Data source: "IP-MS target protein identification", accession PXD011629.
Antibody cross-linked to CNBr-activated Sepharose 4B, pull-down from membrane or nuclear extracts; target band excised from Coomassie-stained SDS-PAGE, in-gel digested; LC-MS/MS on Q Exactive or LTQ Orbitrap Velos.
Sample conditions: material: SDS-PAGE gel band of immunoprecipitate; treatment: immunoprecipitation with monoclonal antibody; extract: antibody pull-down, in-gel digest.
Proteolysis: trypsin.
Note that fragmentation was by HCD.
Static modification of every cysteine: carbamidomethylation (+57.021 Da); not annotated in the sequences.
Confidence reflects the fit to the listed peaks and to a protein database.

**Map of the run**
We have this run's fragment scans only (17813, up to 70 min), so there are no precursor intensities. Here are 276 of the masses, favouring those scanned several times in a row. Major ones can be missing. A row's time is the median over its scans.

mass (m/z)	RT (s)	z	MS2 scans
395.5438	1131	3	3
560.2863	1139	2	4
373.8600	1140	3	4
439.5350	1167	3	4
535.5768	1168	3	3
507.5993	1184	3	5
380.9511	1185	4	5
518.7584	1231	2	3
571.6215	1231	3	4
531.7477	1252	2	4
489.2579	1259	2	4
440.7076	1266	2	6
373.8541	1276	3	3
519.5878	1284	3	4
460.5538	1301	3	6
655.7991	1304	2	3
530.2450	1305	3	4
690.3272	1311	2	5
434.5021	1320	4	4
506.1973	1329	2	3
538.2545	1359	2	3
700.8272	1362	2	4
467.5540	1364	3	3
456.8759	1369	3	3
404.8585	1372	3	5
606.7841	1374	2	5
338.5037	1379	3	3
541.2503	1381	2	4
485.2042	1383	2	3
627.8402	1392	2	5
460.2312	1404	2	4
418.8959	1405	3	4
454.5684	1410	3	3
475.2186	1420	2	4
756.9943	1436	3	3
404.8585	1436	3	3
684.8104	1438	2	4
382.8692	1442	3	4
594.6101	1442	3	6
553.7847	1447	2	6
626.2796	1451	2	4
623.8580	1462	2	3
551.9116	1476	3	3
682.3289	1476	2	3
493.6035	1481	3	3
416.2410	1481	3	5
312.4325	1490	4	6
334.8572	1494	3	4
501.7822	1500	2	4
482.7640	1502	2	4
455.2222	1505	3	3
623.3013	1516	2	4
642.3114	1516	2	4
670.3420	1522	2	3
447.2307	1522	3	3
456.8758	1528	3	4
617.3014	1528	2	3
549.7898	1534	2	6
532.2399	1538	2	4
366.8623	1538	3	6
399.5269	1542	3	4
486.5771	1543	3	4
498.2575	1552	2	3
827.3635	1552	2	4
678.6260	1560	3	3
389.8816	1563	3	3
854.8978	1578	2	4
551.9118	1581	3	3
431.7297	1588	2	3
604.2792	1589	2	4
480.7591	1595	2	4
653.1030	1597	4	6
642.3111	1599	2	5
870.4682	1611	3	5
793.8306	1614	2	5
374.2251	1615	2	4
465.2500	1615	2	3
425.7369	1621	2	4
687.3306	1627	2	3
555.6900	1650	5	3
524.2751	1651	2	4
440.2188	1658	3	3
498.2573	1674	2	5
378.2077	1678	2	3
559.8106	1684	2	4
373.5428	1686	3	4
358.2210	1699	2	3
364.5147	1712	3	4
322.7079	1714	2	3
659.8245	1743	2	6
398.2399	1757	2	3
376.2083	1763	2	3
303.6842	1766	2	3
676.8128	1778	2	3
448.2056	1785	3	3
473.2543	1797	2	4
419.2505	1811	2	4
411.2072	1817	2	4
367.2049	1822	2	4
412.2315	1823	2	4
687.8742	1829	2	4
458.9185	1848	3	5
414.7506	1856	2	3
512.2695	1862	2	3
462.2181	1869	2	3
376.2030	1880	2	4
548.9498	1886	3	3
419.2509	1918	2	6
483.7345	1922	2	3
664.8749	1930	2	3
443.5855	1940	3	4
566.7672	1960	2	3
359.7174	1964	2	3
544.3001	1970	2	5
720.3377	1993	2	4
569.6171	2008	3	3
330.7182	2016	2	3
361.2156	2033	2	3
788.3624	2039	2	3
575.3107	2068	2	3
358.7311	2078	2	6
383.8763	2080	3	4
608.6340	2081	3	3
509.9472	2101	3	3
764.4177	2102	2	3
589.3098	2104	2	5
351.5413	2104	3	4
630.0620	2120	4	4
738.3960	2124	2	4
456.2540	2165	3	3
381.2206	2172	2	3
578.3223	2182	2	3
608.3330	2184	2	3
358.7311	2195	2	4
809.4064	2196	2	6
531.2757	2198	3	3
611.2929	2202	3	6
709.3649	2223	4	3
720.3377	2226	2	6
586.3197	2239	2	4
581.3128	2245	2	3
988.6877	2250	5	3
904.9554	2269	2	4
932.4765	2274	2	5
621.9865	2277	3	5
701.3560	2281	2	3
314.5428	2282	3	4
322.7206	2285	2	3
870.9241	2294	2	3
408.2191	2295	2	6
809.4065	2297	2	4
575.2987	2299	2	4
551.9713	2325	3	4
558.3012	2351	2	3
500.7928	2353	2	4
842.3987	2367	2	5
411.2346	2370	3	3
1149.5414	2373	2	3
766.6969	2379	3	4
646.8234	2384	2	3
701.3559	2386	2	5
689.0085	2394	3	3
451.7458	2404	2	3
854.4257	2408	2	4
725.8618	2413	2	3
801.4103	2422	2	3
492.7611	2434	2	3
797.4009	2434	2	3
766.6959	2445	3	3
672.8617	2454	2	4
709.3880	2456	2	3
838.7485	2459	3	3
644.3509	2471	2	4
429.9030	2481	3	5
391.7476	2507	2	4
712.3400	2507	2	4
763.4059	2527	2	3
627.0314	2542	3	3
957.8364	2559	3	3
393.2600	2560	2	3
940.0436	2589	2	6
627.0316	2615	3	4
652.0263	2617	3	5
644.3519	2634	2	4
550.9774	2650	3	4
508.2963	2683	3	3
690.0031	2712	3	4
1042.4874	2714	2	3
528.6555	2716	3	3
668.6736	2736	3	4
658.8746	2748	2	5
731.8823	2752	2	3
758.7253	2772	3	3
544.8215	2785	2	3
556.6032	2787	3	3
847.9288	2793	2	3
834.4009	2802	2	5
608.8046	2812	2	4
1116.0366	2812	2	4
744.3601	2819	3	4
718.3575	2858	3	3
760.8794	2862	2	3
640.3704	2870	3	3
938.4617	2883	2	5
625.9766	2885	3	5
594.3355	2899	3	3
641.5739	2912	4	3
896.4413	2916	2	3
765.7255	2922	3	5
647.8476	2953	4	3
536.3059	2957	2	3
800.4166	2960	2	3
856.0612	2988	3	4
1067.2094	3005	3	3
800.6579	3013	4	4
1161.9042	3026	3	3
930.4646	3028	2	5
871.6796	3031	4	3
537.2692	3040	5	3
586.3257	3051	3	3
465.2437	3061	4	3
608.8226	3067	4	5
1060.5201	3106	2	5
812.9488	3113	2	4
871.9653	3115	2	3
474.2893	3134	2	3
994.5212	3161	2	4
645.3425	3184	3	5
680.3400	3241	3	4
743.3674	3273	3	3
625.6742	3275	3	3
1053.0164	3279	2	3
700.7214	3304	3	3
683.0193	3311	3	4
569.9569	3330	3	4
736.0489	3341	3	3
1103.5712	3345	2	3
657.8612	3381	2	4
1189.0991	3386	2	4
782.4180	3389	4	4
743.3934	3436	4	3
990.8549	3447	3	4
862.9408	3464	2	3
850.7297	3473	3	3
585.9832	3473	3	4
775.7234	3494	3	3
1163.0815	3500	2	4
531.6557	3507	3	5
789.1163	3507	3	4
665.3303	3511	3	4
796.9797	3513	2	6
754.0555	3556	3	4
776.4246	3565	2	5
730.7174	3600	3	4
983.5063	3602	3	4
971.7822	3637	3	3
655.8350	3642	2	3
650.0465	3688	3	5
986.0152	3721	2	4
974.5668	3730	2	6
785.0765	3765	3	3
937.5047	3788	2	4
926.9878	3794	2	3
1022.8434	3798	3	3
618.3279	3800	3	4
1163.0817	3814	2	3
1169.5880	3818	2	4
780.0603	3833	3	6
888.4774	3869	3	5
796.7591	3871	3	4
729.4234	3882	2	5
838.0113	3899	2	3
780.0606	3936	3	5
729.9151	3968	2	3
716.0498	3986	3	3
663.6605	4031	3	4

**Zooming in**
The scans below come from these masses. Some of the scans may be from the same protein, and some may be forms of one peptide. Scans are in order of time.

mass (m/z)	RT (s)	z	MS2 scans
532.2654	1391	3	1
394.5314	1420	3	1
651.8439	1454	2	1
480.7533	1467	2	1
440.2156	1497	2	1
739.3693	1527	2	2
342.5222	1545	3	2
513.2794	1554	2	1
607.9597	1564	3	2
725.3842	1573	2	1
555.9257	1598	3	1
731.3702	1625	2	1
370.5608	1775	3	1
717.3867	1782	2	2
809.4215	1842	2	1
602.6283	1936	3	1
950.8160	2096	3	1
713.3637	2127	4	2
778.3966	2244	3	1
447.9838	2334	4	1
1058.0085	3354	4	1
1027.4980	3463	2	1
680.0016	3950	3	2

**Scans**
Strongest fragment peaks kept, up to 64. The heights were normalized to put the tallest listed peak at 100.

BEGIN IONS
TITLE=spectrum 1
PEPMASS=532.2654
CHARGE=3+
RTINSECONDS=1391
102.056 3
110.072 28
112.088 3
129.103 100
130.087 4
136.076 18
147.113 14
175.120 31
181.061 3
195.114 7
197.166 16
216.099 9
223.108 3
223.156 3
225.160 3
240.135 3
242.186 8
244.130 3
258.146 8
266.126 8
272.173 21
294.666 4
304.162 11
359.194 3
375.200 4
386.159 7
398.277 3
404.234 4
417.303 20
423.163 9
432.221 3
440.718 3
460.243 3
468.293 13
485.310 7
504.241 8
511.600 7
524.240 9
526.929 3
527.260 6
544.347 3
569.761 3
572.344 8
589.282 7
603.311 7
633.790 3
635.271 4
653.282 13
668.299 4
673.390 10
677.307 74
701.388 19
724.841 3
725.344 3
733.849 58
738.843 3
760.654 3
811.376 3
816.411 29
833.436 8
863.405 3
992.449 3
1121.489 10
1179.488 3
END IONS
What each peak is:
| m/z | ion |
|---|---|
| 102.06 | imm E |
| 112.09 | imm R-NH3 |
| 136.08 | imm Y |
| 175.12 | y1 |
| 225.16 | b2-NH3 |
| 242.19 | b2 |
| 294.67 | y4²⁺ |
| 304.16 | y2 |
| 432.22 | y3 |
| 440.72 | y6²⁺ |
| 504.24 | b8²⁺ |
| 569.76 | y8²⁺ |
| 633.79 | y9²⁺ |
| 668.30 | y10-H2O²⁺ |
| 677.31 | y10²⁺ |
| 724.84 | y11-H2O²⁺ |
| 725.34 | y11-H2O²⁺ isotope |
| 733.85 | y11²⁺ |
| 863.41 | y6-NH3 |
| 992.45 | y7-NH3 |
| 1121.49 | y8-NH3 |
Rank 1: KLSQEEYERQER
Confidence in the match: almost certain, 99%

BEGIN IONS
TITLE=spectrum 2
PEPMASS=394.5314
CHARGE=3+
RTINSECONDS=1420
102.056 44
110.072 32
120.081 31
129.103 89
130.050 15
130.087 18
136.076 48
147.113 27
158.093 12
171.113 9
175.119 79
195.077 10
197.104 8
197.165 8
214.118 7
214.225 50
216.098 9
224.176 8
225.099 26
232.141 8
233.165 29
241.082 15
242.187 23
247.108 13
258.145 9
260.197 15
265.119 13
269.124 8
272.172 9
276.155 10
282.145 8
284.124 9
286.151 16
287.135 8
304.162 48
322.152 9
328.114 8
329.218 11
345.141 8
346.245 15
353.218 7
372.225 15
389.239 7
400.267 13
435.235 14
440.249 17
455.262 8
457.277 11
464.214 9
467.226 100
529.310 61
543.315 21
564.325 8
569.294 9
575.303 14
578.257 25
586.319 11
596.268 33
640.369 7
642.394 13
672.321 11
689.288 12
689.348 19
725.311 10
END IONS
Against scan 1, this peptide measures about 413.20 Da lighter. The peaks in common include scan 1's b2, y1 and y2.
What each peak is:
| m/z | ion |
|---|---|
| 102.06 | imm E |
| 136.08 | imm Y |
| 158.09 | y1-NH3 |
| 175.12 | y1 |
| 224.18 | b2-H2O |
| 242.19 | b2 |
| 286.15 | y2-H2O |
| 287.14 | y2-NH3 |
| 304.16 | y2 |
| 329.22 | b3 |
| 345.14 | SQE internal |
| 440.25 | b4-NH3 |
| 457.28 | b4 |
| 467.23 | y3 |
| 569.29 | b5-NH3 |
| 578.26 | y4-H2O |
| 586.32 | b5 |
| 596.27 | y4 |
| 725.31 | y5 |
Rank 1: KLSQEEYER
Confidence in the match: almost certain, 99%

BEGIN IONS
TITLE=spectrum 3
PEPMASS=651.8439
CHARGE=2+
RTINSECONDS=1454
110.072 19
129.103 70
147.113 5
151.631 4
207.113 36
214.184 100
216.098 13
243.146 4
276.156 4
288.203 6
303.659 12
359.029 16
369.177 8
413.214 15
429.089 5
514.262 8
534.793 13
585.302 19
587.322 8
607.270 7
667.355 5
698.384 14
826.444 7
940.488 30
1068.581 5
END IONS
What each peak is:
| m/z | ion |
|---|---|
| 110.07 | imm H |
| 129.10 | y1-H2O |
| 147.11 | y1 |
| 207.11 | a2 |
| 243.15 | KN internal |
| 276.16 | y2 |
| 413.21 | y3 |
| 514.26 | y4 |
| 534.79 | y9²⁺ |
| 585.30 | y5 |
| 698.38 | y6 |
| 826.44 | y7 |
| 940.49 | y8 |
| 1068.58 | y9 |
Rank 1: SFKNQIATHEK
Confidence in the match: almost certain, 99%

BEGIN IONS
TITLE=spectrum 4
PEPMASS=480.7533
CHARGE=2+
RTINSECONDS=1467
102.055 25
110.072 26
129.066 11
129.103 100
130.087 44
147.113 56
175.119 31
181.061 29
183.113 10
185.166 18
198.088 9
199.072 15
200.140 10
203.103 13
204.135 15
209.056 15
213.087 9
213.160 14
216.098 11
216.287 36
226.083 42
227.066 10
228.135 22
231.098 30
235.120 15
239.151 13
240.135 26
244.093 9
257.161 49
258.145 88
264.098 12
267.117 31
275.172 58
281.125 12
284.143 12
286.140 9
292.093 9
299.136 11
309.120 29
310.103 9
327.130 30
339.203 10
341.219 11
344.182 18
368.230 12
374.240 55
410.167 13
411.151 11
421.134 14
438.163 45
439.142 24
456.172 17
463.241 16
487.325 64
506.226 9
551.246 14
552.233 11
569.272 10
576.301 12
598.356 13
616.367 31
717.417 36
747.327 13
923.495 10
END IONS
What each peak is:
| m/z | ion |
|---|---|
| 102.06 | a1 |
| 129.10 | y1-H2O |
| 130.09 | y1-NH3 |
| 147.11 | y1 |
| 216.10 | a2 |
| 226.08 | b2-H2O |
| 227.07 | b2-NH3 |
| 244.09 | b2 |
| 257.16 | y2-H2O |
| 258.15 | y2-NH3 |
| 275.17 | y2 |
| 327.13 | b3-H2O |
| 341.22 | LVQ internal |
| 344.18 | TEL internal |
| 374.24 | y3 |
| 456.17 | b4-H2O |
| 487.33 | y4 |
| 598.36 | y5-H2O |
| 616.37 | y5 |
| 717.42 | y6 |
Rank 1: ENTELVQK
Confidence in the match: almost certain, 99%

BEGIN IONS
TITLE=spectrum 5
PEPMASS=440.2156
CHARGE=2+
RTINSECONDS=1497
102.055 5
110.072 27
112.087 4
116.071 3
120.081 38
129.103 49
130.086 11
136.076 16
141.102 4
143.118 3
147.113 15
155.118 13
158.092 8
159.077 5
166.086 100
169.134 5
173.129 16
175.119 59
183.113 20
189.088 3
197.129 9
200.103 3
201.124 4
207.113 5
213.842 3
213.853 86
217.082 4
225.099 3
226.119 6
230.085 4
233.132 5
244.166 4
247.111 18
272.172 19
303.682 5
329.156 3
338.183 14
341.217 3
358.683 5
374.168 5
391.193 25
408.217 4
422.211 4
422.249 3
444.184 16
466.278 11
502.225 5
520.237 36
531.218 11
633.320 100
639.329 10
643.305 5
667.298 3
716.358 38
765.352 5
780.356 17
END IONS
What each peak is:
| m/z | ion |
|---|---|
| 102.06 | imm E |
| 112.09 | imm R-NH3 |
| 158.09 | y1-NH3 |
| 175.12 | y1 |
| 183.11 | b2-CH4SO |
| 247.11 | b2 |
| 374.17 | y3-NH3 |
| 391.19 | y3 |
| 408.22 | parent-CH4SO²⁺ |
| 502.23 | y4-H2O |
| 520.24 | y4 |
| 633.32 | y5 |
| 716.36 | y6-CH4SO |
| 780.36 | y6 |
Rank 1: VM(ox)LESER
Confidence in the match: almost certain, 99%

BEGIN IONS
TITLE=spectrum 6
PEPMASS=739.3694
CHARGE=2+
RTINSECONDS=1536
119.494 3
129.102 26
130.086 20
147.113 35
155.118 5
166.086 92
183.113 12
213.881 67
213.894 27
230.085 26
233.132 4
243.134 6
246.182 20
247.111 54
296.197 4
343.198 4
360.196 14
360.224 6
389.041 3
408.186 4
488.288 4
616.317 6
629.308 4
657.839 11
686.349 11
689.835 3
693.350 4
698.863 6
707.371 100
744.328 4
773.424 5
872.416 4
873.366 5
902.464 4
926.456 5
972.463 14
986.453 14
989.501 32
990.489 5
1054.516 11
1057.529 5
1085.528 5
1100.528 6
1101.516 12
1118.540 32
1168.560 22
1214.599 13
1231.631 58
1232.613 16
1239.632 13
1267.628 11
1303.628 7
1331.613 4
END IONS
Compared with scan 5, the neutral mass is about 598.31 Da heavier. Recurring here: that scan's b2. Shifted by that mass: scan 5's y1 to 773.42 (y6 here), y3 to 989.50 (y8 here), y4 to 1118.54 (y9 here), y5 to 1231.63 (y10 here).
What each peak is:
| m/z | ion |
|---|---|
| 129.10 | y1-H2O |
| 130.09 | y1-NH3 |
| 147.11 | y1 |
| 183.11 | b2-CH4SO |
| 246.18 | y2 |
| 247.11 | b2 |
| 296.20 | b3-CH4SO |
| 343.20 | y3-NH3 |
| 360.20 | b3 |
| 360.22 | y3 |
| 488.29 | y4 |
| 616.32 | y10²⁺ |
| 657.84 | y11-CH4SO²⁺ |
| 689.84 | y11²⁺ |
| 707.37 | parent-CH4SO²⁺ |
| 773.42 | y6 |
| 902.46 | y7 |
| 926.46 | b8-CH4SO |
| 989.50 | y8 |
| 1054.52 | b9-CH4SO |
| 1100.53 | y9-H2O |
| 1101.52 | y9-NH3 |
| 1118.54 | y9 |
| 1168.56 | b10-CH4SO |
| 1214.60 | y10-NH3 |
| 1231.63 | y10 |
| 1267.63 | b11-CH4SO |
| 1303.63 | a11 |
| 1331.61 | b11 |
Rank 1: VM(ox)LESEREQNVK
Confidence in the match: almost certain, 99%

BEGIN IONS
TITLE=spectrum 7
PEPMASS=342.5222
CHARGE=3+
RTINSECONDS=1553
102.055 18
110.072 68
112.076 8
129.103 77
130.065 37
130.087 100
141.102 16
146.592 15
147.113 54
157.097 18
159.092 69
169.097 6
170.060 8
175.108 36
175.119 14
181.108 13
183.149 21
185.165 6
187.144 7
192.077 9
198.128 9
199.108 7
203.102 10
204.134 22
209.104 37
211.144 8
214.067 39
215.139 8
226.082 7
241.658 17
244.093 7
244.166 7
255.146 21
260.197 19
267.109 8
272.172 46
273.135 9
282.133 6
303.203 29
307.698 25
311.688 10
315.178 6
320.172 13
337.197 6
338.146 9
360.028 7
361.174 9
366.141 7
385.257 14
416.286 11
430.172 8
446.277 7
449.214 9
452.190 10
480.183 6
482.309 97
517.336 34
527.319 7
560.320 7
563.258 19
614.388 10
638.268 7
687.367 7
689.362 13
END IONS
What each peak is:
| m/z | ion |
|---|---|
| 102.06 | imm E |
| 110.07 | imm H |
| 129.10 | y1-H2O |
| 130.09 | y1-NH3 |
| 147.11 | y1 |
| 159.09 | imm W |
| 260.20 | y2 |
| 282.13 | b5-NH3²⁺ |
| 320.17 | b3-NH3 |
| 337.20 | b3 |
| 338.15 | AHE internal |
| 430.17 | ENW internal |
| 446.28 | y3 |
| 449.21 | b4-NH3 |
| 452.19 | AHEN internal |
| 560.32 | y4 |
| 563.26 | b5-NH3 |
| 689.36 | y5 |
Rank 1: KAHENWLK
Confidence in the match: almost certain, 99%

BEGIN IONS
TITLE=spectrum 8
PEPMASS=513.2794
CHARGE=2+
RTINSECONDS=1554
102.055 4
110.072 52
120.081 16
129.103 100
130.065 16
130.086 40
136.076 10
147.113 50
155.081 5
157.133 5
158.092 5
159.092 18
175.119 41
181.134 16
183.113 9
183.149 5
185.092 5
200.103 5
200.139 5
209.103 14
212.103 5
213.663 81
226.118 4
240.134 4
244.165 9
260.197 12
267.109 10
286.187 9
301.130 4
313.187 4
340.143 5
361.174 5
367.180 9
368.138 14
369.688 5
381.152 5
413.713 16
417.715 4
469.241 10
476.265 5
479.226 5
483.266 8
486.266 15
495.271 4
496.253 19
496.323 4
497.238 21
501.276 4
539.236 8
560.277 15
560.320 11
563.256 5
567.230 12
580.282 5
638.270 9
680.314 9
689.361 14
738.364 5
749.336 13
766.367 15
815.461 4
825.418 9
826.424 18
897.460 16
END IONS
Same neutral mass as scan 7, at another charge and at about the same time. Recurring here: that scan's y1, y2, y4 and y5.
What each peak is:
| m/z | ion |
|---|---|
| 102.06 | imm E |
| 110.07 | imm H |
| 129.10 | y1-H2O |
| 130.09 | y1-NH3 |
| 147.11 | y1 |
| 159.09 | imm W |
| 183.11 | b2-NH3 |
| 200.14 | b2 |
| 260.20 | y2 |
| 381.15 | HEN internal |
| 413.71 | y6²⁺ |
| 560.32 | y4 |
| 563.26 | b5-NH3 |
| 567.23 | HENW internal |
| 580.28 | b5 |
| 689.36 | y5 |
| 738.36 | a6 |
| 749.34 | b6-NH3 |
| 766.37 | b6 |
| 826.42 | y6 |
| 897.46 | y7 |
Rank 1: KAHENWLK
Confidence in the match: almost certain, 99%

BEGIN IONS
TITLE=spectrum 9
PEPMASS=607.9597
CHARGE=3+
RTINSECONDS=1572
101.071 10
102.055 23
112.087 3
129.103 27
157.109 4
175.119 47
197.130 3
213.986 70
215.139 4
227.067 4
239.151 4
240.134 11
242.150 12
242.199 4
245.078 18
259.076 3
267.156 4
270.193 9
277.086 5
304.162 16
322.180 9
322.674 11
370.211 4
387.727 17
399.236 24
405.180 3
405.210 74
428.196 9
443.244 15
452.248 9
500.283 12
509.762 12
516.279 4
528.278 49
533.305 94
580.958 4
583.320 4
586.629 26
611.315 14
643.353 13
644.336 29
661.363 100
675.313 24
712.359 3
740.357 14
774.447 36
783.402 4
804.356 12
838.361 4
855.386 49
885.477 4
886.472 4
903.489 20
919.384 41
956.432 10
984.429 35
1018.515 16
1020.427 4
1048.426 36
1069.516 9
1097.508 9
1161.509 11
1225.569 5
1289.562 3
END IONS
What each peak is:
| m/z | ion |
|---|---|
| 101.07 | imm Q |
| 102.06 | imm E |
| 112.09 | imm R-NH3 |
| 157.11 | y1-H2O |
| 175.12 | y1 |
| 227.07 | ED-H2O internal |
| 242.15 | LQ internal |
| 242.20 | a2 |
| 245.08 | ED internal |
| 259.08 | EM(ox)-H2O internal |
| 267.16 | y4²⁺ |
| 270.19 | b2 |
| 277.09 | EM(ox) internal |
| 304.16 | y2 |
| 322.18 | y5-H2O²⁺ |
| 322.67 | y5-NH3²⁺ |
| 387.73 | y6²⁺ |
| 399.24 | b3 |
| 405.21 | y3 |
| 443.24 | y7-H2O²⁺ |
| 452.25 | y7²⁺ |
| 500.28 | a4 |
| 509.76 | y8²⁺ |
| 516.28 | y4-NH3 |
| 528.28 | b4 |
| 533.31 | y4 |
| 586.63 | parent-CH4SO³⁺ |
| 611.32 | b5-CH4SO |
| 643.35 | y5-H2O |
| 644.34 | y5-NH3 |
| 661.36 | y5 |
| 675.31 | b5 |
| 740.36 | b6-CH4SO |
| 774.45 | y6 |
| 804.36 | b6 |
| 855.39 | b7-CH4SO |
| 885.48 | y7-H2O |
| 886.47 | y7-H2O isotope |
| 903.49 | y7 |
| 919.38 | b7 |
| 984.43 | b8-CH4SO |
| 1018.52 | y8 |
| 1020.43 | a8 |
| 1048.43 | b8 |
| 1097.51 | b9-CH4SO |
| 1161.51 | b9 |
| 1225.57 | b10-CH4SO |
| 1289.56 | b10 |
Rank 1: RIEEM(ox)EDELQKTER
Confidence in the match: almost certain, 99%

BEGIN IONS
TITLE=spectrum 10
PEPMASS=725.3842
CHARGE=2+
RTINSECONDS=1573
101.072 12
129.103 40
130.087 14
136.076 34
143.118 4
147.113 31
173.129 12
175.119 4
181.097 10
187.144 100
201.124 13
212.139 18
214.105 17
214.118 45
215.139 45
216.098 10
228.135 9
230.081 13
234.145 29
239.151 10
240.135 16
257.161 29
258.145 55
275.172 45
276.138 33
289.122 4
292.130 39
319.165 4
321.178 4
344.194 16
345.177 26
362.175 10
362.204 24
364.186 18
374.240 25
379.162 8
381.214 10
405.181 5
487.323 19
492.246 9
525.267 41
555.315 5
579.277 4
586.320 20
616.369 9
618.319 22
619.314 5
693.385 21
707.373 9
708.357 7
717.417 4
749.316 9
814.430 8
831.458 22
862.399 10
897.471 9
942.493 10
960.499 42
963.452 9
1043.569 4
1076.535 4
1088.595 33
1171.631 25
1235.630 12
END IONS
Against scan 4, the neutral mass is about 489.26 Da heavier. Recurring here: scan 4's y1, y2, y3, y4, y5 and y6.
What each peak is:
| m/z | ion |
|---|---|
| 101.07 | imm Q |
| 129.10 | y1-H2O |
| 130.09 | y1-NH3 |
| 147.11 | y1 |
| 187.14 | a2 |
| 215.14 | b2 |
| 216.10 | NT internal |
| 228.14 | VQ internal |
| 257.16 | y2-H2O |
| 258.15 | y2-NH3 |
| 275.17 | y2 |
| 276.14 | M(ox)K internal |
| 362.18 | b3 |
| 374.24 | y3 |
| 405.18 | M(ox)KE internal |
| 487.32 | y4 |
| 555.32 | b5-CH4SO |
| 586.32 | y10-CH4SO²⁺ |
| 616.37 | y5 |
| 618.32 | y10²⁺ |
| 619.31 | b5 |
| 693.39 | parent-CH4SO²⁺ |
| 717.42 | y6 |
| 814.43 | y7-NH3 |
| 831.46 | y7 |
| 942.49 | y8-H2O |
| 960.50 | y8 |
| 963.45 | b8 |
| 1076.54 | b9 |
| 1088.60 | y9 |
| 1171.63 | y10-CH4SO |
| 1235.63 | y10 |
Rank 1: TIM(ox)KENTELVQK
Confidence in the match: almost certain, 99%

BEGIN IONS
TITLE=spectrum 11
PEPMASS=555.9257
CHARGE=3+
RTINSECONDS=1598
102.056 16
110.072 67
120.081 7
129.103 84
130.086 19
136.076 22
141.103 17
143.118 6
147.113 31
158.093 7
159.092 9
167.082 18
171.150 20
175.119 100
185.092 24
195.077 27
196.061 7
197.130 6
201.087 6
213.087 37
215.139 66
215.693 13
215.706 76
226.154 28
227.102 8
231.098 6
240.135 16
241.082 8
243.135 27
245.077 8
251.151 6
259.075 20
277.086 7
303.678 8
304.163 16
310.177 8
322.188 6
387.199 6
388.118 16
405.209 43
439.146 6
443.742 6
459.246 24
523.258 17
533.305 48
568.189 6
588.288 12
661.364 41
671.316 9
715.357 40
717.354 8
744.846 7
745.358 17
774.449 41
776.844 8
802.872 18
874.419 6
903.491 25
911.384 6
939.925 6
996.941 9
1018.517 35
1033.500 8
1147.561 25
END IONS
Against scan 9, the neutral mass is about 156.10 Da lighter. Shared peaks include scan 9's y1, y2, y3, y4, y5, y6, y7 and y8. Moved by the same mass: that scan's b3 to 243.14 (b2 here).
What each peak is:
| m/z | ion |
|---|---|
| 102.06 | imm E |
| 158.09 | y1-NH3 |
| 175.12 | y1 |
| 215.14 | a2 |
| 243.14 | b2 |
| 304.16 | y2 |
| 387.20 | y3-H2O |
| 405.21 | y3 |
| 533.31 | y4 |
| 661.36 | y5 |
| 744.85 | y12-CH4SO²⁺ |
| 774.45 | y6 |
| 776.84 | y12²⁺ |
| 903.49 | y7 |
| 1018.52 | y8 |
| 1147.56 | y9 |
Rank 1: IEEM(ox)EDELQKTER
Confidence in the match: almost certain, 99%

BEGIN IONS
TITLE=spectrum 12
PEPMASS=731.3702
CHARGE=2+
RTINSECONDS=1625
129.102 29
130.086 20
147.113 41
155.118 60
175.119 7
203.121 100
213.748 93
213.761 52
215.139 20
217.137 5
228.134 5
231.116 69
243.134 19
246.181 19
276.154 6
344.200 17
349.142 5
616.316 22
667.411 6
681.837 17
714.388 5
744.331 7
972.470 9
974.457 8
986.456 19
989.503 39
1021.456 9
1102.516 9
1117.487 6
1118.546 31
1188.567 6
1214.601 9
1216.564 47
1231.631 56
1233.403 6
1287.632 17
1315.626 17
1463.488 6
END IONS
Relative to scan 6, this peptide measures about 16.00 Da lighter. The peaks in common include scan 6's y1, y2, y8, y9, y10 and y10²⁺. Shifted by that mass, divided by the ion's charge: that scan's b2 to 231.12, b3 to 344.20, b11 to 1315.63, y11²⁺ to 681.84.
What each peak is:
| m/z | ion |
|---|---|
| 129.10 | y1-H2O |
| 130.09 | y1-NH3 |
| 147.11 | y1 |
| 203.12 | a2 |
| 215.14 | LE-CO internal |
| 231.12 | b2 |
| 243.13 | LE internal |
| 246.18 | y2 |
| 344.20 | b3 |
| 616.32 | y10²⁺ |
| 681.84 | y11²⁺ |
| 972.47 | y8-NH3 |
| 974.46 | b8 |
| 989.50 | y8 |
| 1102.52 | b9 |
| 1118.55 | y9 |
| 1188.57 | a10 |
| 1214.60 | y10-NH3 |
| 1216.56 | b10 |
| 1231.63 | y10 |
| 1287.63 | a11 |
| 1315.63 | b11 |
Rank 1: VMLESEREQNVK
Confidence in the match: almost certain, 99%

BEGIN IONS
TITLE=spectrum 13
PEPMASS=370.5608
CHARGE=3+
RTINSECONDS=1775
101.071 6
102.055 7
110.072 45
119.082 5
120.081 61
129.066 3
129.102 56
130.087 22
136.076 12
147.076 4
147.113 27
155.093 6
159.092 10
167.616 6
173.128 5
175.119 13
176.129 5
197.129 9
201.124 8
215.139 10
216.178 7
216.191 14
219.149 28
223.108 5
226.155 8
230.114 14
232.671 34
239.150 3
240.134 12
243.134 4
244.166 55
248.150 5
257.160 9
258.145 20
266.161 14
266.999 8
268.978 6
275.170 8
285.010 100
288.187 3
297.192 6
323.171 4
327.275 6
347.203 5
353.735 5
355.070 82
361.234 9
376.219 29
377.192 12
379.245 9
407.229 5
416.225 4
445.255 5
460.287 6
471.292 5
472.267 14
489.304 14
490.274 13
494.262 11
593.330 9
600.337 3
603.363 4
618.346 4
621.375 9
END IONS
What each peak is:
| m/z | ion |
|---|---|
| 101.07 | imm Q |
| 102.06 | imm E |
| 110.07 | imm H |
| 129.10 | y1-H2O |
| 130.09 | y1-NH3 |
| 147.11 | y1 |
| 248.15 | b2-H2O |
| 257.16 | y2-H2O |
| 258.15 | y2-NH3 |
| 266.16 | b2 |
| 275.17 | y2 |
| 361.23 | b3-H2O |
| 376.22 | y3 |
| 379.25 | b3 |
| 471.29 | y4-H2O |
| 489.30 | y4 |
| 600.34 | y5-H2O |
| 603.36 | b5-H2O |
| 618.35 | y5 |
| 621.38 | b5 |
Rank 1: HKLLELTQK
Confidence in the match: almost certain, 99%

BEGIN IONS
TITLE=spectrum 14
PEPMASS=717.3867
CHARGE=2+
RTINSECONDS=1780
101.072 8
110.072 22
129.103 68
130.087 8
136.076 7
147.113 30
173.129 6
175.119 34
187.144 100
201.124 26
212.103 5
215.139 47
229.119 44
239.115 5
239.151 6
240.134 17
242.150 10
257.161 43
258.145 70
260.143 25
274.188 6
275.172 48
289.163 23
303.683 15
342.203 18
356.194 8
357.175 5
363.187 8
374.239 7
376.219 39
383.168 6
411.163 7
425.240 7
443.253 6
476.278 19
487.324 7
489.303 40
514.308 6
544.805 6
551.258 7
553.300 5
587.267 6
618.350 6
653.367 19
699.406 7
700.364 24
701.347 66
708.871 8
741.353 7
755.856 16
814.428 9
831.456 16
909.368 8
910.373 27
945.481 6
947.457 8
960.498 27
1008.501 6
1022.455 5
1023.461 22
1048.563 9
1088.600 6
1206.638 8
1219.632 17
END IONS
Relative to scan 10, the neutral mass is about 15.99 Da lighter. Recurring here: that scan's b2, y1, y2, y3, y4, y7, y8 and y9. Moved by the same mass: scan 10's b8 to 947.46, y10 to 1219.63.
What each peak is:
| m/z | ion |
|---|---|
| 101.07 | imm Q |
| 129.10 | y1-H2O |
| 130.09 | y1-NH3 |
| 147.11 | y1 |
| 187.14 | a2 |
| 215.14 | b2 |
| 257.16 | y2-H2O |
| 258.15 | y2-NH3 |
| 275.17 | y2 |
| 342.20 | ELV internal |
| 374.24 | y3 |
| 443.25 | TELV internal |
| 487.32 | y4 |
| 544.81 | y9²⁺ |
| 699.41 | y6-H2O |
| 708.87 | parent-NH3²⁺ |
| 814.43 | y7-NH3 |
| 831.46 | y7 |
| 947.46 | b8 |
| 960.50 | y8 |
| 1088.60 | y9 |
| 1219.63 | y10 |
Rank 1: TIMKENTELVQK
Confidence in the match: almost certain, 99%

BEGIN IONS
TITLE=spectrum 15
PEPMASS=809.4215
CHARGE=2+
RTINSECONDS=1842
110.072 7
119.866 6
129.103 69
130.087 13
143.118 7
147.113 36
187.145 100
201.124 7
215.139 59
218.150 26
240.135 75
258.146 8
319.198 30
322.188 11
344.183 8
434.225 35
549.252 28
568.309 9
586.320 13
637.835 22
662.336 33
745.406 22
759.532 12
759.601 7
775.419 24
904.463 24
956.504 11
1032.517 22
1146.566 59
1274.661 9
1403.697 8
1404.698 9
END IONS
What each peak is:
| m/z | ion |
|---|---|
| 129.10 | y1-H2O |
| 130.09 | y1-NH3 |
| 147.11 | y1 |
| 187.15 | a2 |
| 201.12 | y2-NH3 |
| 215.14 | b2 |
| 218.15 | y2 |
| 240.14 | EK-H2O internal |
| 258.15 | EK internal |
| 319.20 | y3 |
| 344.18 | b3 |
| 434.23 | y4 |
| 549.25 | y5 |
| 568.31 | b5-H2O |
| 586.32 | b5 |
| 637.84 | y11²⁺ |
| 662.34 | y6 |
| 775.42 | y7 |
| 904.46 | y8 |
| 956.50 | b8 |
| 1032.52 | y9 |
| 1146.57 | y10 |
| 1274.66 | y11 |
| 1403.70 | y12 |
| 1404.70 | y12 isotope |
Rank 1: TLEKNQEILDDTAK
Confidence in the match: almost certain, 99%

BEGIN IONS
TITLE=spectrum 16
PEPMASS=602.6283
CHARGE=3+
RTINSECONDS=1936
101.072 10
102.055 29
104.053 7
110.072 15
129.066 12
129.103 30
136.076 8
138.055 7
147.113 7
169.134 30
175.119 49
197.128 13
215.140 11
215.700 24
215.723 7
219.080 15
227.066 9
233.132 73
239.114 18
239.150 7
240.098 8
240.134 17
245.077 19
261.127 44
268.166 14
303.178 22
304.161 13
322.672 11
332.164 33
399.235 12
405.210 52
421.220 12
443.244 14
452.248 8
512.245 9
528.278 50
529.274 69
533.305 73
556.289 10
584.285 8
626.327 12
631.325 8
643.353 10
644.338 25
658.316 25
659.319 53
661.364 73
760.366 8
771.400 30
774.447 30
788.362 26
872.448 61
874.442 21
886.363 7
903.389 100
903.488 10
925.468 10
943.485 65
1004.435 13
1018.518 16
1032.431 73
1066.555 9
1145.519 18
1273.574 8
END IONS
Compared with scan 9, the neutral mass is about 15.99 Da lighter. Recurring here: scan 9's y2, y3, y4, y5, y6, y7, y7²⁺ and y8. Shifted by that mass: scan 9's b5 to 659.32, b6 to 788.36, b7 to 903.39, b8 to 1032.43, b9 to 1145.52.
What each peak is:
| m/z | ion |
|---|---|
| 101.07 | imm Q |
| 102.06 | imm E |
| 104.05 | imm M |
| 175.12 | y1 |
| 227.07 | ED-H2O internal |
| 245.08 | ED internal |
| 304.16 | y2 |
| 322.67 | y5-NH3²⁺ |
| 399.24 | b3 |
| 405.21 | y3 |
| 443.24 | y7-H2O²⁺ |
| 452.25 | y7²⁺ |
| 528.28 | b4 |
| 533.31 | y4 |
| 631.33 | a5 |
| 643.35 | y5-H2O |
| 644.34 | y5-NH3 |
| 659.32 | b5 |
| 661.36 | y5 |
| 760.37 | a6 |
| 774.45 | y6 |
| 788.36 | b6 |
| 886.36 | b7-NH3 |
| 903.39 | b7 |
| 903.49 | y7 |
| 1004.44 | a8 |
| 1018.52 | y8 |
| 1032.43 | b8 |
| 1145.52 | b9 |
| 1273.57 | b10 |
Rank 1: RIEEMEDELQKTER
Confidence in the match: almost certain, 99%
Probably mixed in: M(ox)LATLEPEQR, 2+, precursor 602.31. Ions: b2 261.13, y2 303.18, b3 332.16, y4 529.27, y5 658.32, y6 771.40, y7 872.45, y8 943.49

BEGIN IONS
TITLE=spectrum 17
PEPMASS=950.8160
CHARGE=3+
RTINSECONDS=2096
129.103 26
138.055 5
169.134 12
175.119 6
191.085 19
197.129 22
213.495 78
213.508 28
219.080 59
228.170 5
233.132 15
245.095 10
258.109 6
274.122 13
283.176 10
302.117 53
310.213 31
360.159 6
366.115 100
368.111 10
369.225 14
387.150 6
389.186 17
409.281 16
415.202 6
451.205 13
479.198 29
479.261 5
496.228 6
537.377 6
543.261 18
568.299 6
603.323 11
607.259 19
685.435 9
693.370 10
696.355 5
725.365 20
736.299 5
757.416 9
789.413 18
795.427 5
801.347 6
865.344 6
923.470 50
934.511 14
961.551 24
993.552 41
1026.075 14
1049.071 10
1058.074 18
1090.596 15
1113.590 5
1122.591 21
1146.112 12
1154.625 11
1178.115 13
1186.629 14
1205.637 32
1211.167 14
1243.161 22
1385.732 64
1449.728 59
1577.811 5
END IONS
What each peak is:
| m/z | ion |
|---|---|
| 169.13 | PV-CO internal |
| 175.12 | y1 |
| 197.13 | PV internal |
| 228.17 | VK internal |
| 245.10 | PM(ox) internal |
| 258.11 | QE internal |
| 283.18 | PGK internal |
| 302.12 | M(ox)PG internal |
| 310.21 | PVI internal |
| 366.12 | b3 |
| 369.23 | y3 |
| 387.15 | QEE internal |
| 409.28 | PVIV internal |
| 451.21 | a4 |
| 479.20 | b4 |
| 537.38 | PVIVK internal |
| 603.32 | y11²⁺ |
| 607.26 | b5 |
| 693.37 | y13-CH4SO²⁺ |
| 725.37 | y13²⁺ |
| 736.30 | b6 |
| 757.42 | y14-CH4SO²⁺ |
| 789.41 | y14²⁺ |
| 865.34 | b7 |
| 923.47 | y8 |
| 961.55 | y18-CH4SO²⁺ |
| 993.55 | y18²⁺ |
| 1026.08 | y19-CH4SO²⁺ |
| 1049.07 | y19-H2O²⁺ |
| 1058.07 | y19²⁺ |
| 1090.60 | y20-CH4SO²⁺ |
| 1113.59 | y20-H2O²⁺ |
| 1122.59 | y20²⁺ |
| 1154.63 | y21-CH4SO²⁺ |
| 1178.12 | y21-NH3²⁺ |
| 1186.63 | y21²⁺ |
| 1205.64 | y11 |
| 1211.17 | y22-CH4SO²⁺ |
| 1243.16 | y22²⁺ |
| 1385.73 | y13-CH4SO |
| 1449.73 | y13 |
| 1577.81 | y14 |
Rank 1: MAM(diox)LQEEPVIVKPM(ox)PGKPNTQNPPR
Confidence in the match: less likely, 25%
Could also be: M(diox)AMLQEEPVIVKPM(ox)PGKPNTQNPPR (less likely, 15%)

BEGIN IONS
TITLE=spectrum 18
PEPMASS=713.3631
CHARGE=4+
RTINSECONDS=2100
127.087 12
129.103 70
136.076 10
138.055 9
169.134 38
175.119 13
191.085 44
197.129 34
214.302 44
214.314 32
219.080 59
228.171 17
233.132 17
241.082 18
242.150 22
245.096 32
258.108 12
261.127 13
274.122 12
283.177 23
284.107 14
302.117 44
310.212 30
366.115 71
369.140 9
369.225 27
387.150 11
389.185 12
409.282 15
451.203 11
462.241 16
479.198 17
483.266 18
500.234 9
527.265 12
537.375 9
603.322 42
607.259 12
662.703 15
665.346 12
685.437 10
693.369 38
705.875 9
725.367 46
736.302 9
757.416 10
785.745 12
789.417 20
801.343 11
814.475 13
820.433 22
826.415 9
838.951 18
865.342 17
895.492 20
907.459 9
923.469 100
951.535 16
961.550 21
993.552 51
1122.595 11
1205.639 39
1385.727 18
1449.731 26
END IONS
What each peak is:
| m/z | ion |
|---|---|
| 169.13 | PV-CO internal |
| 175.12 | y1 |
| 197.13 | PV internal |
| 228.17 | VK internal |
| 242.15 | LQ internal |
| 245.10 | PM(ox) internal |
| 258.11 | QE internal |
| 283.18 | PGK internal |
| 302.12 | M(ox)PG internal |
| 310.21 | PVI internal |
| 366.12 | b3 |
| 369.14 | QEE-H2O internal |
| 369.23 | y3 |
| 387.15 | QEE internal |
| 409.28 | PVIV internal |
| 451.20 | a4 |
| 462.24 | y8²⁺ |
| 479.20 | b4 |
| 483.27 | y4 |
| 500.23 | LQEE internal |
| 527.27 | PM(ox)PGK internal |
| 537.38 | PVIVK internal |
| 603.32 | y11²⁺ |
| 607.26 | b5 |
| 662.70 | y18³⁺ |
| 693.37 | y13-CH4SO²⁺ |
| 725.37 | y13²⁺ |
| 736.30 | b6 |
| 757.42 | y14-CH4SO²⁺ |
| 789.42 | y14²⁺ |
| 826.42 | y7 |
| 838.95 | y15²⁺ |
| 865.34 | b7 |
| 895.49 | y16²⁺ |
| 923.47 | y8 |
| 961.55 | y18-CH4SO²⁺ |
| 993.55 | y18²⁺ |
| 1122.60 | y20²⁺ |
| 1205.64 | y11 |
| 1385.73 | y13-CH4SO |
| 1449.73 | y13 |
Rank 1: M(diox)AMLQEEPVIVKPM(ox)PGKPNTQNPPR
Confidence in the match: about even, 50%
Could also be: MAM(diox)LQEEPVIVKPM(ox)PGKPNTQNPPR (less likely, 35%)

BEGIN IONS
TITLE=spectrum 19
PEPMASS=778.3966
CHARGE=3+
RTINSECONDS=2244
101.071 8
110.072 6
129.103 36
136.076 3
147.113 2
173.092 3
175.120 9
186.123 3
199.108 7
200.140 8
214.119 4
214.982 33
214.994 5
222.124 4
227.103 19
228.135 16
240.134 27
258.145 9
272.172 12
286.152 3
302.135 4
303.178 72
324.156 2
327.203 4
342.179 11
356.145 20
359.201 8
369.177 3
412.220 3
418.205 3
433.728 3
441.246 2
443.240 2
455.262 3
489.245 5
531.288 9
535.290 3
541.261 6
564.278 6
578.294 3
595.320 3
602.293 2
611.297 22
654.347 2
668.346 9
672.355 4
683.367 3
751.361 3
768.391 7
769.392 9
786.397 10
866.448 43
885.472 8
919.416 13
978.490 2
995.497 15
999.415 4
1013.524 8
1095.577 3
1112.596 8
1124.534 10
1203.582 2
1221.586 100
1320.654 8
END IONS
What each peak is:
| m/z | ion |
|---|---|
| 101.07 | imm Q |
| 110.07 | imm H |
| 173.09 | TA internal |
| 175.12 | y1 |
| 186.12 | NV-CO internal |
| 199.11 | PT internal |
| 200.14 | LN-CO internal |
| 214.12 | NV internal |
| 227.10 | PE internal |
| 228.14 | LN internal |
| 240.13 | b2-H2O |
| 258.15 | b2 |
| 286.15 | y2-NH3 |
| 302.14 | TAE internal |
| 303.18 | y2 |
| 327.20 | LNV internal |
| 342.18 | NVQ internal |
| 356.15 | PEE internal |
| 412.22 | b4-H2O |
| 418.21 | y3 |
| 433.73 | y7²⁺ |
| 441.25 | NVQV internal |
| 443.24 | b8²⁺ |
| 455.26 | LNVQ internal |
| 489.25 | y8-H2O²⁺ |
| 531.29 | y4 |
| 541.26 | b5-H2O |
| 564.28 | PTHLD internal |
| 602.29 | y10-H2O²⁺ |
| 611.30 | y10²⁺ |
| 654.35 | b6-H2O |
| 668.35 | y5 |
| 672.36 | b6 |
| 768.39 | b7-H2O |
| 769.39 | y6 |
| 786.40 | b7 |
| 866.45 | y7 |
| 885.47 | b8 |
| 995.50 | y8 |
| 1013.52 | b9 |
| 1095.58 | b10-NH3 |
| 1112.60 | b10 |
| 1124.53 | y9 |
| 1203.58 | y10-H2O |
| 1221.59 | y10 |
| 1320.65 | y11 |
Rank 1: EKTAELNVQVPEEPTHLDQR
Confidence in the match: almost certain, 99%

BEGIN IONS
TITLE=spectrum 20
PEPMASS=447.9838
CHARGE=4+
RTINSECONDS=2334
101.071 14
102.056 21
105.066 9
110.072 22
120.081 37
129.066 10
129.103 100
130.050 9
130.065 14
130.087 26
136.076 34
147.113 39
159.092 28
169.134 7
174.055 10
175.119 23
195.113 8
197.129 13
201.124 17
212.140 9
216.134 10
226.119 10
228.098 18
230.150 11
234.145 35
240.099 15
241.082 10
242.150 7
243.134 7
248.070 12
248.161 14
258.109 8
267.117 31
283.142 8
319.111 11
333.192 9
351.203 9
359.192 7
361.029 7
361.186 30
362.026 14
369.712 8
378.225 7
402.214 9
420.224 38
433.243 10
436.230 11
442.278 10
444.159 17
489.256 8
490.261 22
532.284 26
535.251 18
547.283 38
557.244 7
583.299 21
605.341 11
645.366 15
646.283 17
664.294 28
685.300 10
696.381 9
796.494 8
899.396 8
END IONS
What each peak is:
| m/z | ion |
|---|---|
| 101.07 | imm Q |
| 102.06 | imm E |
| 129.10 | b2²⁺ |
| 130.09 | y1-NH3 |
| 147.11 | y1 |
| 159.09 | imm W |
| 216.13 | y2-H2O |
| 234.15 | y2 |
| 369.71 | b6-NH3²⁺ |
| 378.23 | b6²⁺ |
| 402.21 | y3-H2O |
| 420.22 | y3 |
| 535.25 | y4 |
| 646.28 | y5-H2O |
| 664.29 | y5 |
Rank 1: KKEQLQQEIEDWSK
Confidence in the match: almost certain, 99%

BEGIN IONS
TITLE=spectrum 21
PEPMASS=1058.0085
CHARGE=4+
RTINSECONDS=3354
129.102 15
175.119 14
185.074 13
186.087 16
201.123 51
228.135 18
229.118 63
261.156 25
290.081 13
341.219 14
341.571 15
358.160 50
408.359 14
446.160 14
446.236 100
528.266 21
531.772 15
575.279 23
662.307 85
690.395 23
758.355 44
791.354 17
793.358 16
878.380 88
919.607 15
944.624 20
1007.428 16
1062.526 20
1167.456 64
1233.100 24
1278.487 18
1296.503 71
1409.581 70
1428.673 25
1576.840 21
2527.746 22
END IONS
What each peak is:
| m/z | ion |
|---|---|
| 129.10 | y1-H2O |
| 186.09 | NA internal |
| 201.12 | a2 |
| 228.14 | NI internal |
| 229.12 | b2 |
| 261.16 | y2 |
| 290.08 | EC internal |
| 341.22 | LNL internal |
| 358.16 | b3 |
| 446.24 | y4 |
| 528.27 | b5 |
| 575.28 | y5 |
| 662.31 | y6 |
| 791.35 | y7 |
| 878.38 | y8 |
| 1007.43 | y9 |
| 1167.46 | y10 |
| 1278.49 | y11-H2O |
| 1296.50 | y11 |
| 1409.58 | y12 |
Rank 1: DLEVALTHKDDNINALTNCITQLNLLECESESEGQNK
Confidence in the match: highly likely, 90%

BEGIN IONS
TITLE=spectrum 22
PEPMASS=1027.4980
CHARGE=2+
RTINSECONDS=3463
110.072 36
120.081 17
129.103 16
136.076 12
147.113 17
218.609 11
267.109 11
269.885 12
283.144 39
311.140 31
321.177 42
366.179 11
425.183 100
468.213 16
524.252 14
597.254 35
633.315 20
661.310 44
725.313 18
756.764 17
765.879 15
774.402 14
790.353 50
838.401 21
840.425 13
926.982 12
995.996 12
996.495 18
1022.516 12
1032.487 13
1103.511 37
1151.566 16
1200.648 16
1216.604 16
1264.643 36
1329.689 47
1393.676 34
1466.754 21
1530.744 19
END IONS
What each peak is:
| m/z | ion |
|---|---|
| 110.07 | imm H |
| 120.08 | imm F |
| 129.10 | y1-H2O |
| 136.08 | imm Y |
| 147.11 | y1 |
| 267.11 | HE internal |
| 283.14 | a2 |
| 311.14 | b2 |
| 321.18 | y3 |
| 366.18 | VHE internal |
| 425.18 | b3 |
| 468.21 | y4 |
| 524.25 | b4 |
| 597.25 | y5 |
| 633.32 | a5 |
| 661.31 | b5 |
| 725.31 | y6 |
| 765.88 | y13²⁺ |
| 774.40 | y7-CH4SO |
| 790.35 | b6 |
| 838.40 | y7 |
| 1022.52 | y9 |
| 1032.49 | b8 |
| 1103.51 | b9 |
| 1151.57 | y10 |
| 1200.65 | y11-CH4SO |
| 1216.60 | b10 |
| 1264.64 | y11 |
| 1329.69 | b11 |
| 1393.68 | y12 |
| 1466.75 | y13-CH4SO |
| 1530.74 | y13 |
Rank 1: YFNVHELEALLQEM(ox)SSK
Confidence in the match: almost certain, 99%

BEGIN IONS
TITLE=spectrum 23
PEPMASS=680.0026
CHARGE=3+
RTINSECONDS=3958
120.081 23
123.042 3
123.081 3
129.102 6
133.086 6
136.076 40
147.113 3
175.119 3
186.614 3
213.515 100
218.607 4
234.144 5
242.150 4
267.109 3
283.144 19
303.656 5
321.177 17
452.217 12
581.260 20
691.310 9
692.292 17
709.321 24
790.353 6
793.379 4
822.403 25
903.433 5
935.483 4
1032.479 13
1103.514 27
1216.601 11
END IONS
Relative to scan 22, this peptide measures about 16.00 Da lighter. Recurring here: scan 22's b6, b8, b9, b10, y1 and y3. Moved by the same mass: that scan's y4 to 452.22, y5 to 581.26, y6 to 709.32, y7 to 822.40.
What each peak is:
| m/z | ion |
|---|---|
| 120.08 | imm F |
| 129.10 | y1-H2O |
| 136.08 | imm Y |
| 147.11 | y1 |
| 234.14 | y2 |
| 242.15 | LQ internal |
| 267.11 | HE internal |
| 283.14 | a2 |
| 321.18 | y3 |
| 452.22 | y4 |
| 581.26 | y5 |
| 691.31 | y6-H2O |
| 692.29 | y6-NH3 |
| 709.32 | y6 |
| 790.35 | b6 |
| 822.40 | y7 |
| 903.43 | b7 |
| 935.48 | y8 |
| 1032.48 | b8 |
| 1103.51 | b9 |
| 1216.60 | b10 |
Rank 1: YFNVHELEALLQEMSSK
Confidence in the match: almost certain, 99%

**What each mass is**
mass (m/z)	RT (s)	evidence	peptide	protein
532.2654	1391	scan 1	KLSQEEYERQER	MIA3
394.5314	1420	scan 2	KLSQEEYER	MIA3
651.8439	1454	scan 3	SFKNQIATHEK	MIA3
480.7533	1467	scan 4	ENTELVQK	MIA3
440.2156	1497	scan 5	VM(ox)LESER	MIA3
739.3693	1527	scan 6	VM(ox)LESEREQNVK	MIA3
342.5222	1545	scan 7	KAHENWLK	MIA3
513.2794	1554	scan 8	KAHENWLK	MIA3
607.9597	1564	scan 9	RIEEM(ox)EDELQKTER	MIA3
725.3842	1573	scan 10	TIM(ox)KENTELVQK	MIA3
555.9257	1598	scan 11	IEEM(ox)EDELQKTER	MIA3
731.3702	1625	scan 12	VMLESEREQNVK	MIA3
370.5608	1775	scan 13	HKLLELTQK	MIA3
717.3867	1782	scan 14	TIMKENTELVQK	MIA3
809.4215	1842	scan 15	TLEKNQEILDDTAK	MIA3
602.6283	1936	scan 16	RIEEMEDELQKTER	MIA3
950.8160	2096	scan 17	MAM(diox)LQEEPVIVKPM(ox)PGKPNTQNPPR (only a guess)	MIA3, if the peptide is right
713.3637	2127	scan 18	M(diox)AMLQEEPVIVKPM(ox)PGKPNTQNPPR (site uncertain)	MIA3
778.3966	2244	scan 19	EKTAELNVQVPEEPTHLDQR	MIA3
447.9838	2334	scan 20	KKEQLQQEIEDWSK	MIA3
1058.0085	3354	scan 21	DLEVALTHKDDNINALTNCITQLNLLECESESEGQNK	MIA3
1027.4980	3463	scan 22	YFNVHELEALLQEM(ox)SSK	MIA3
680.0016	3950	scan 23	YFNVHELEALLQEMSSK	MIA3

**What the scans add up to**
- Scans 1, 2, 3, 4, 5, 6, 7, 8, 9, 10, 11, 12, 13, 14, 15, 16, 18, 19, 20, 21, 22 and 23: 17 peptides of Transport and Golgi organization protein 1 homolog (MIA3, Q5JRA6, Homo sapiens). These scans cover residues 942-958, 1069-1088, 1222-1233, 1271-1284, 1288-1299, 1359-1372, 1390-1426, 1537-1548, 1572-1604 and 1624-1657 of its 1907 residues. Scan 17 may belong here too.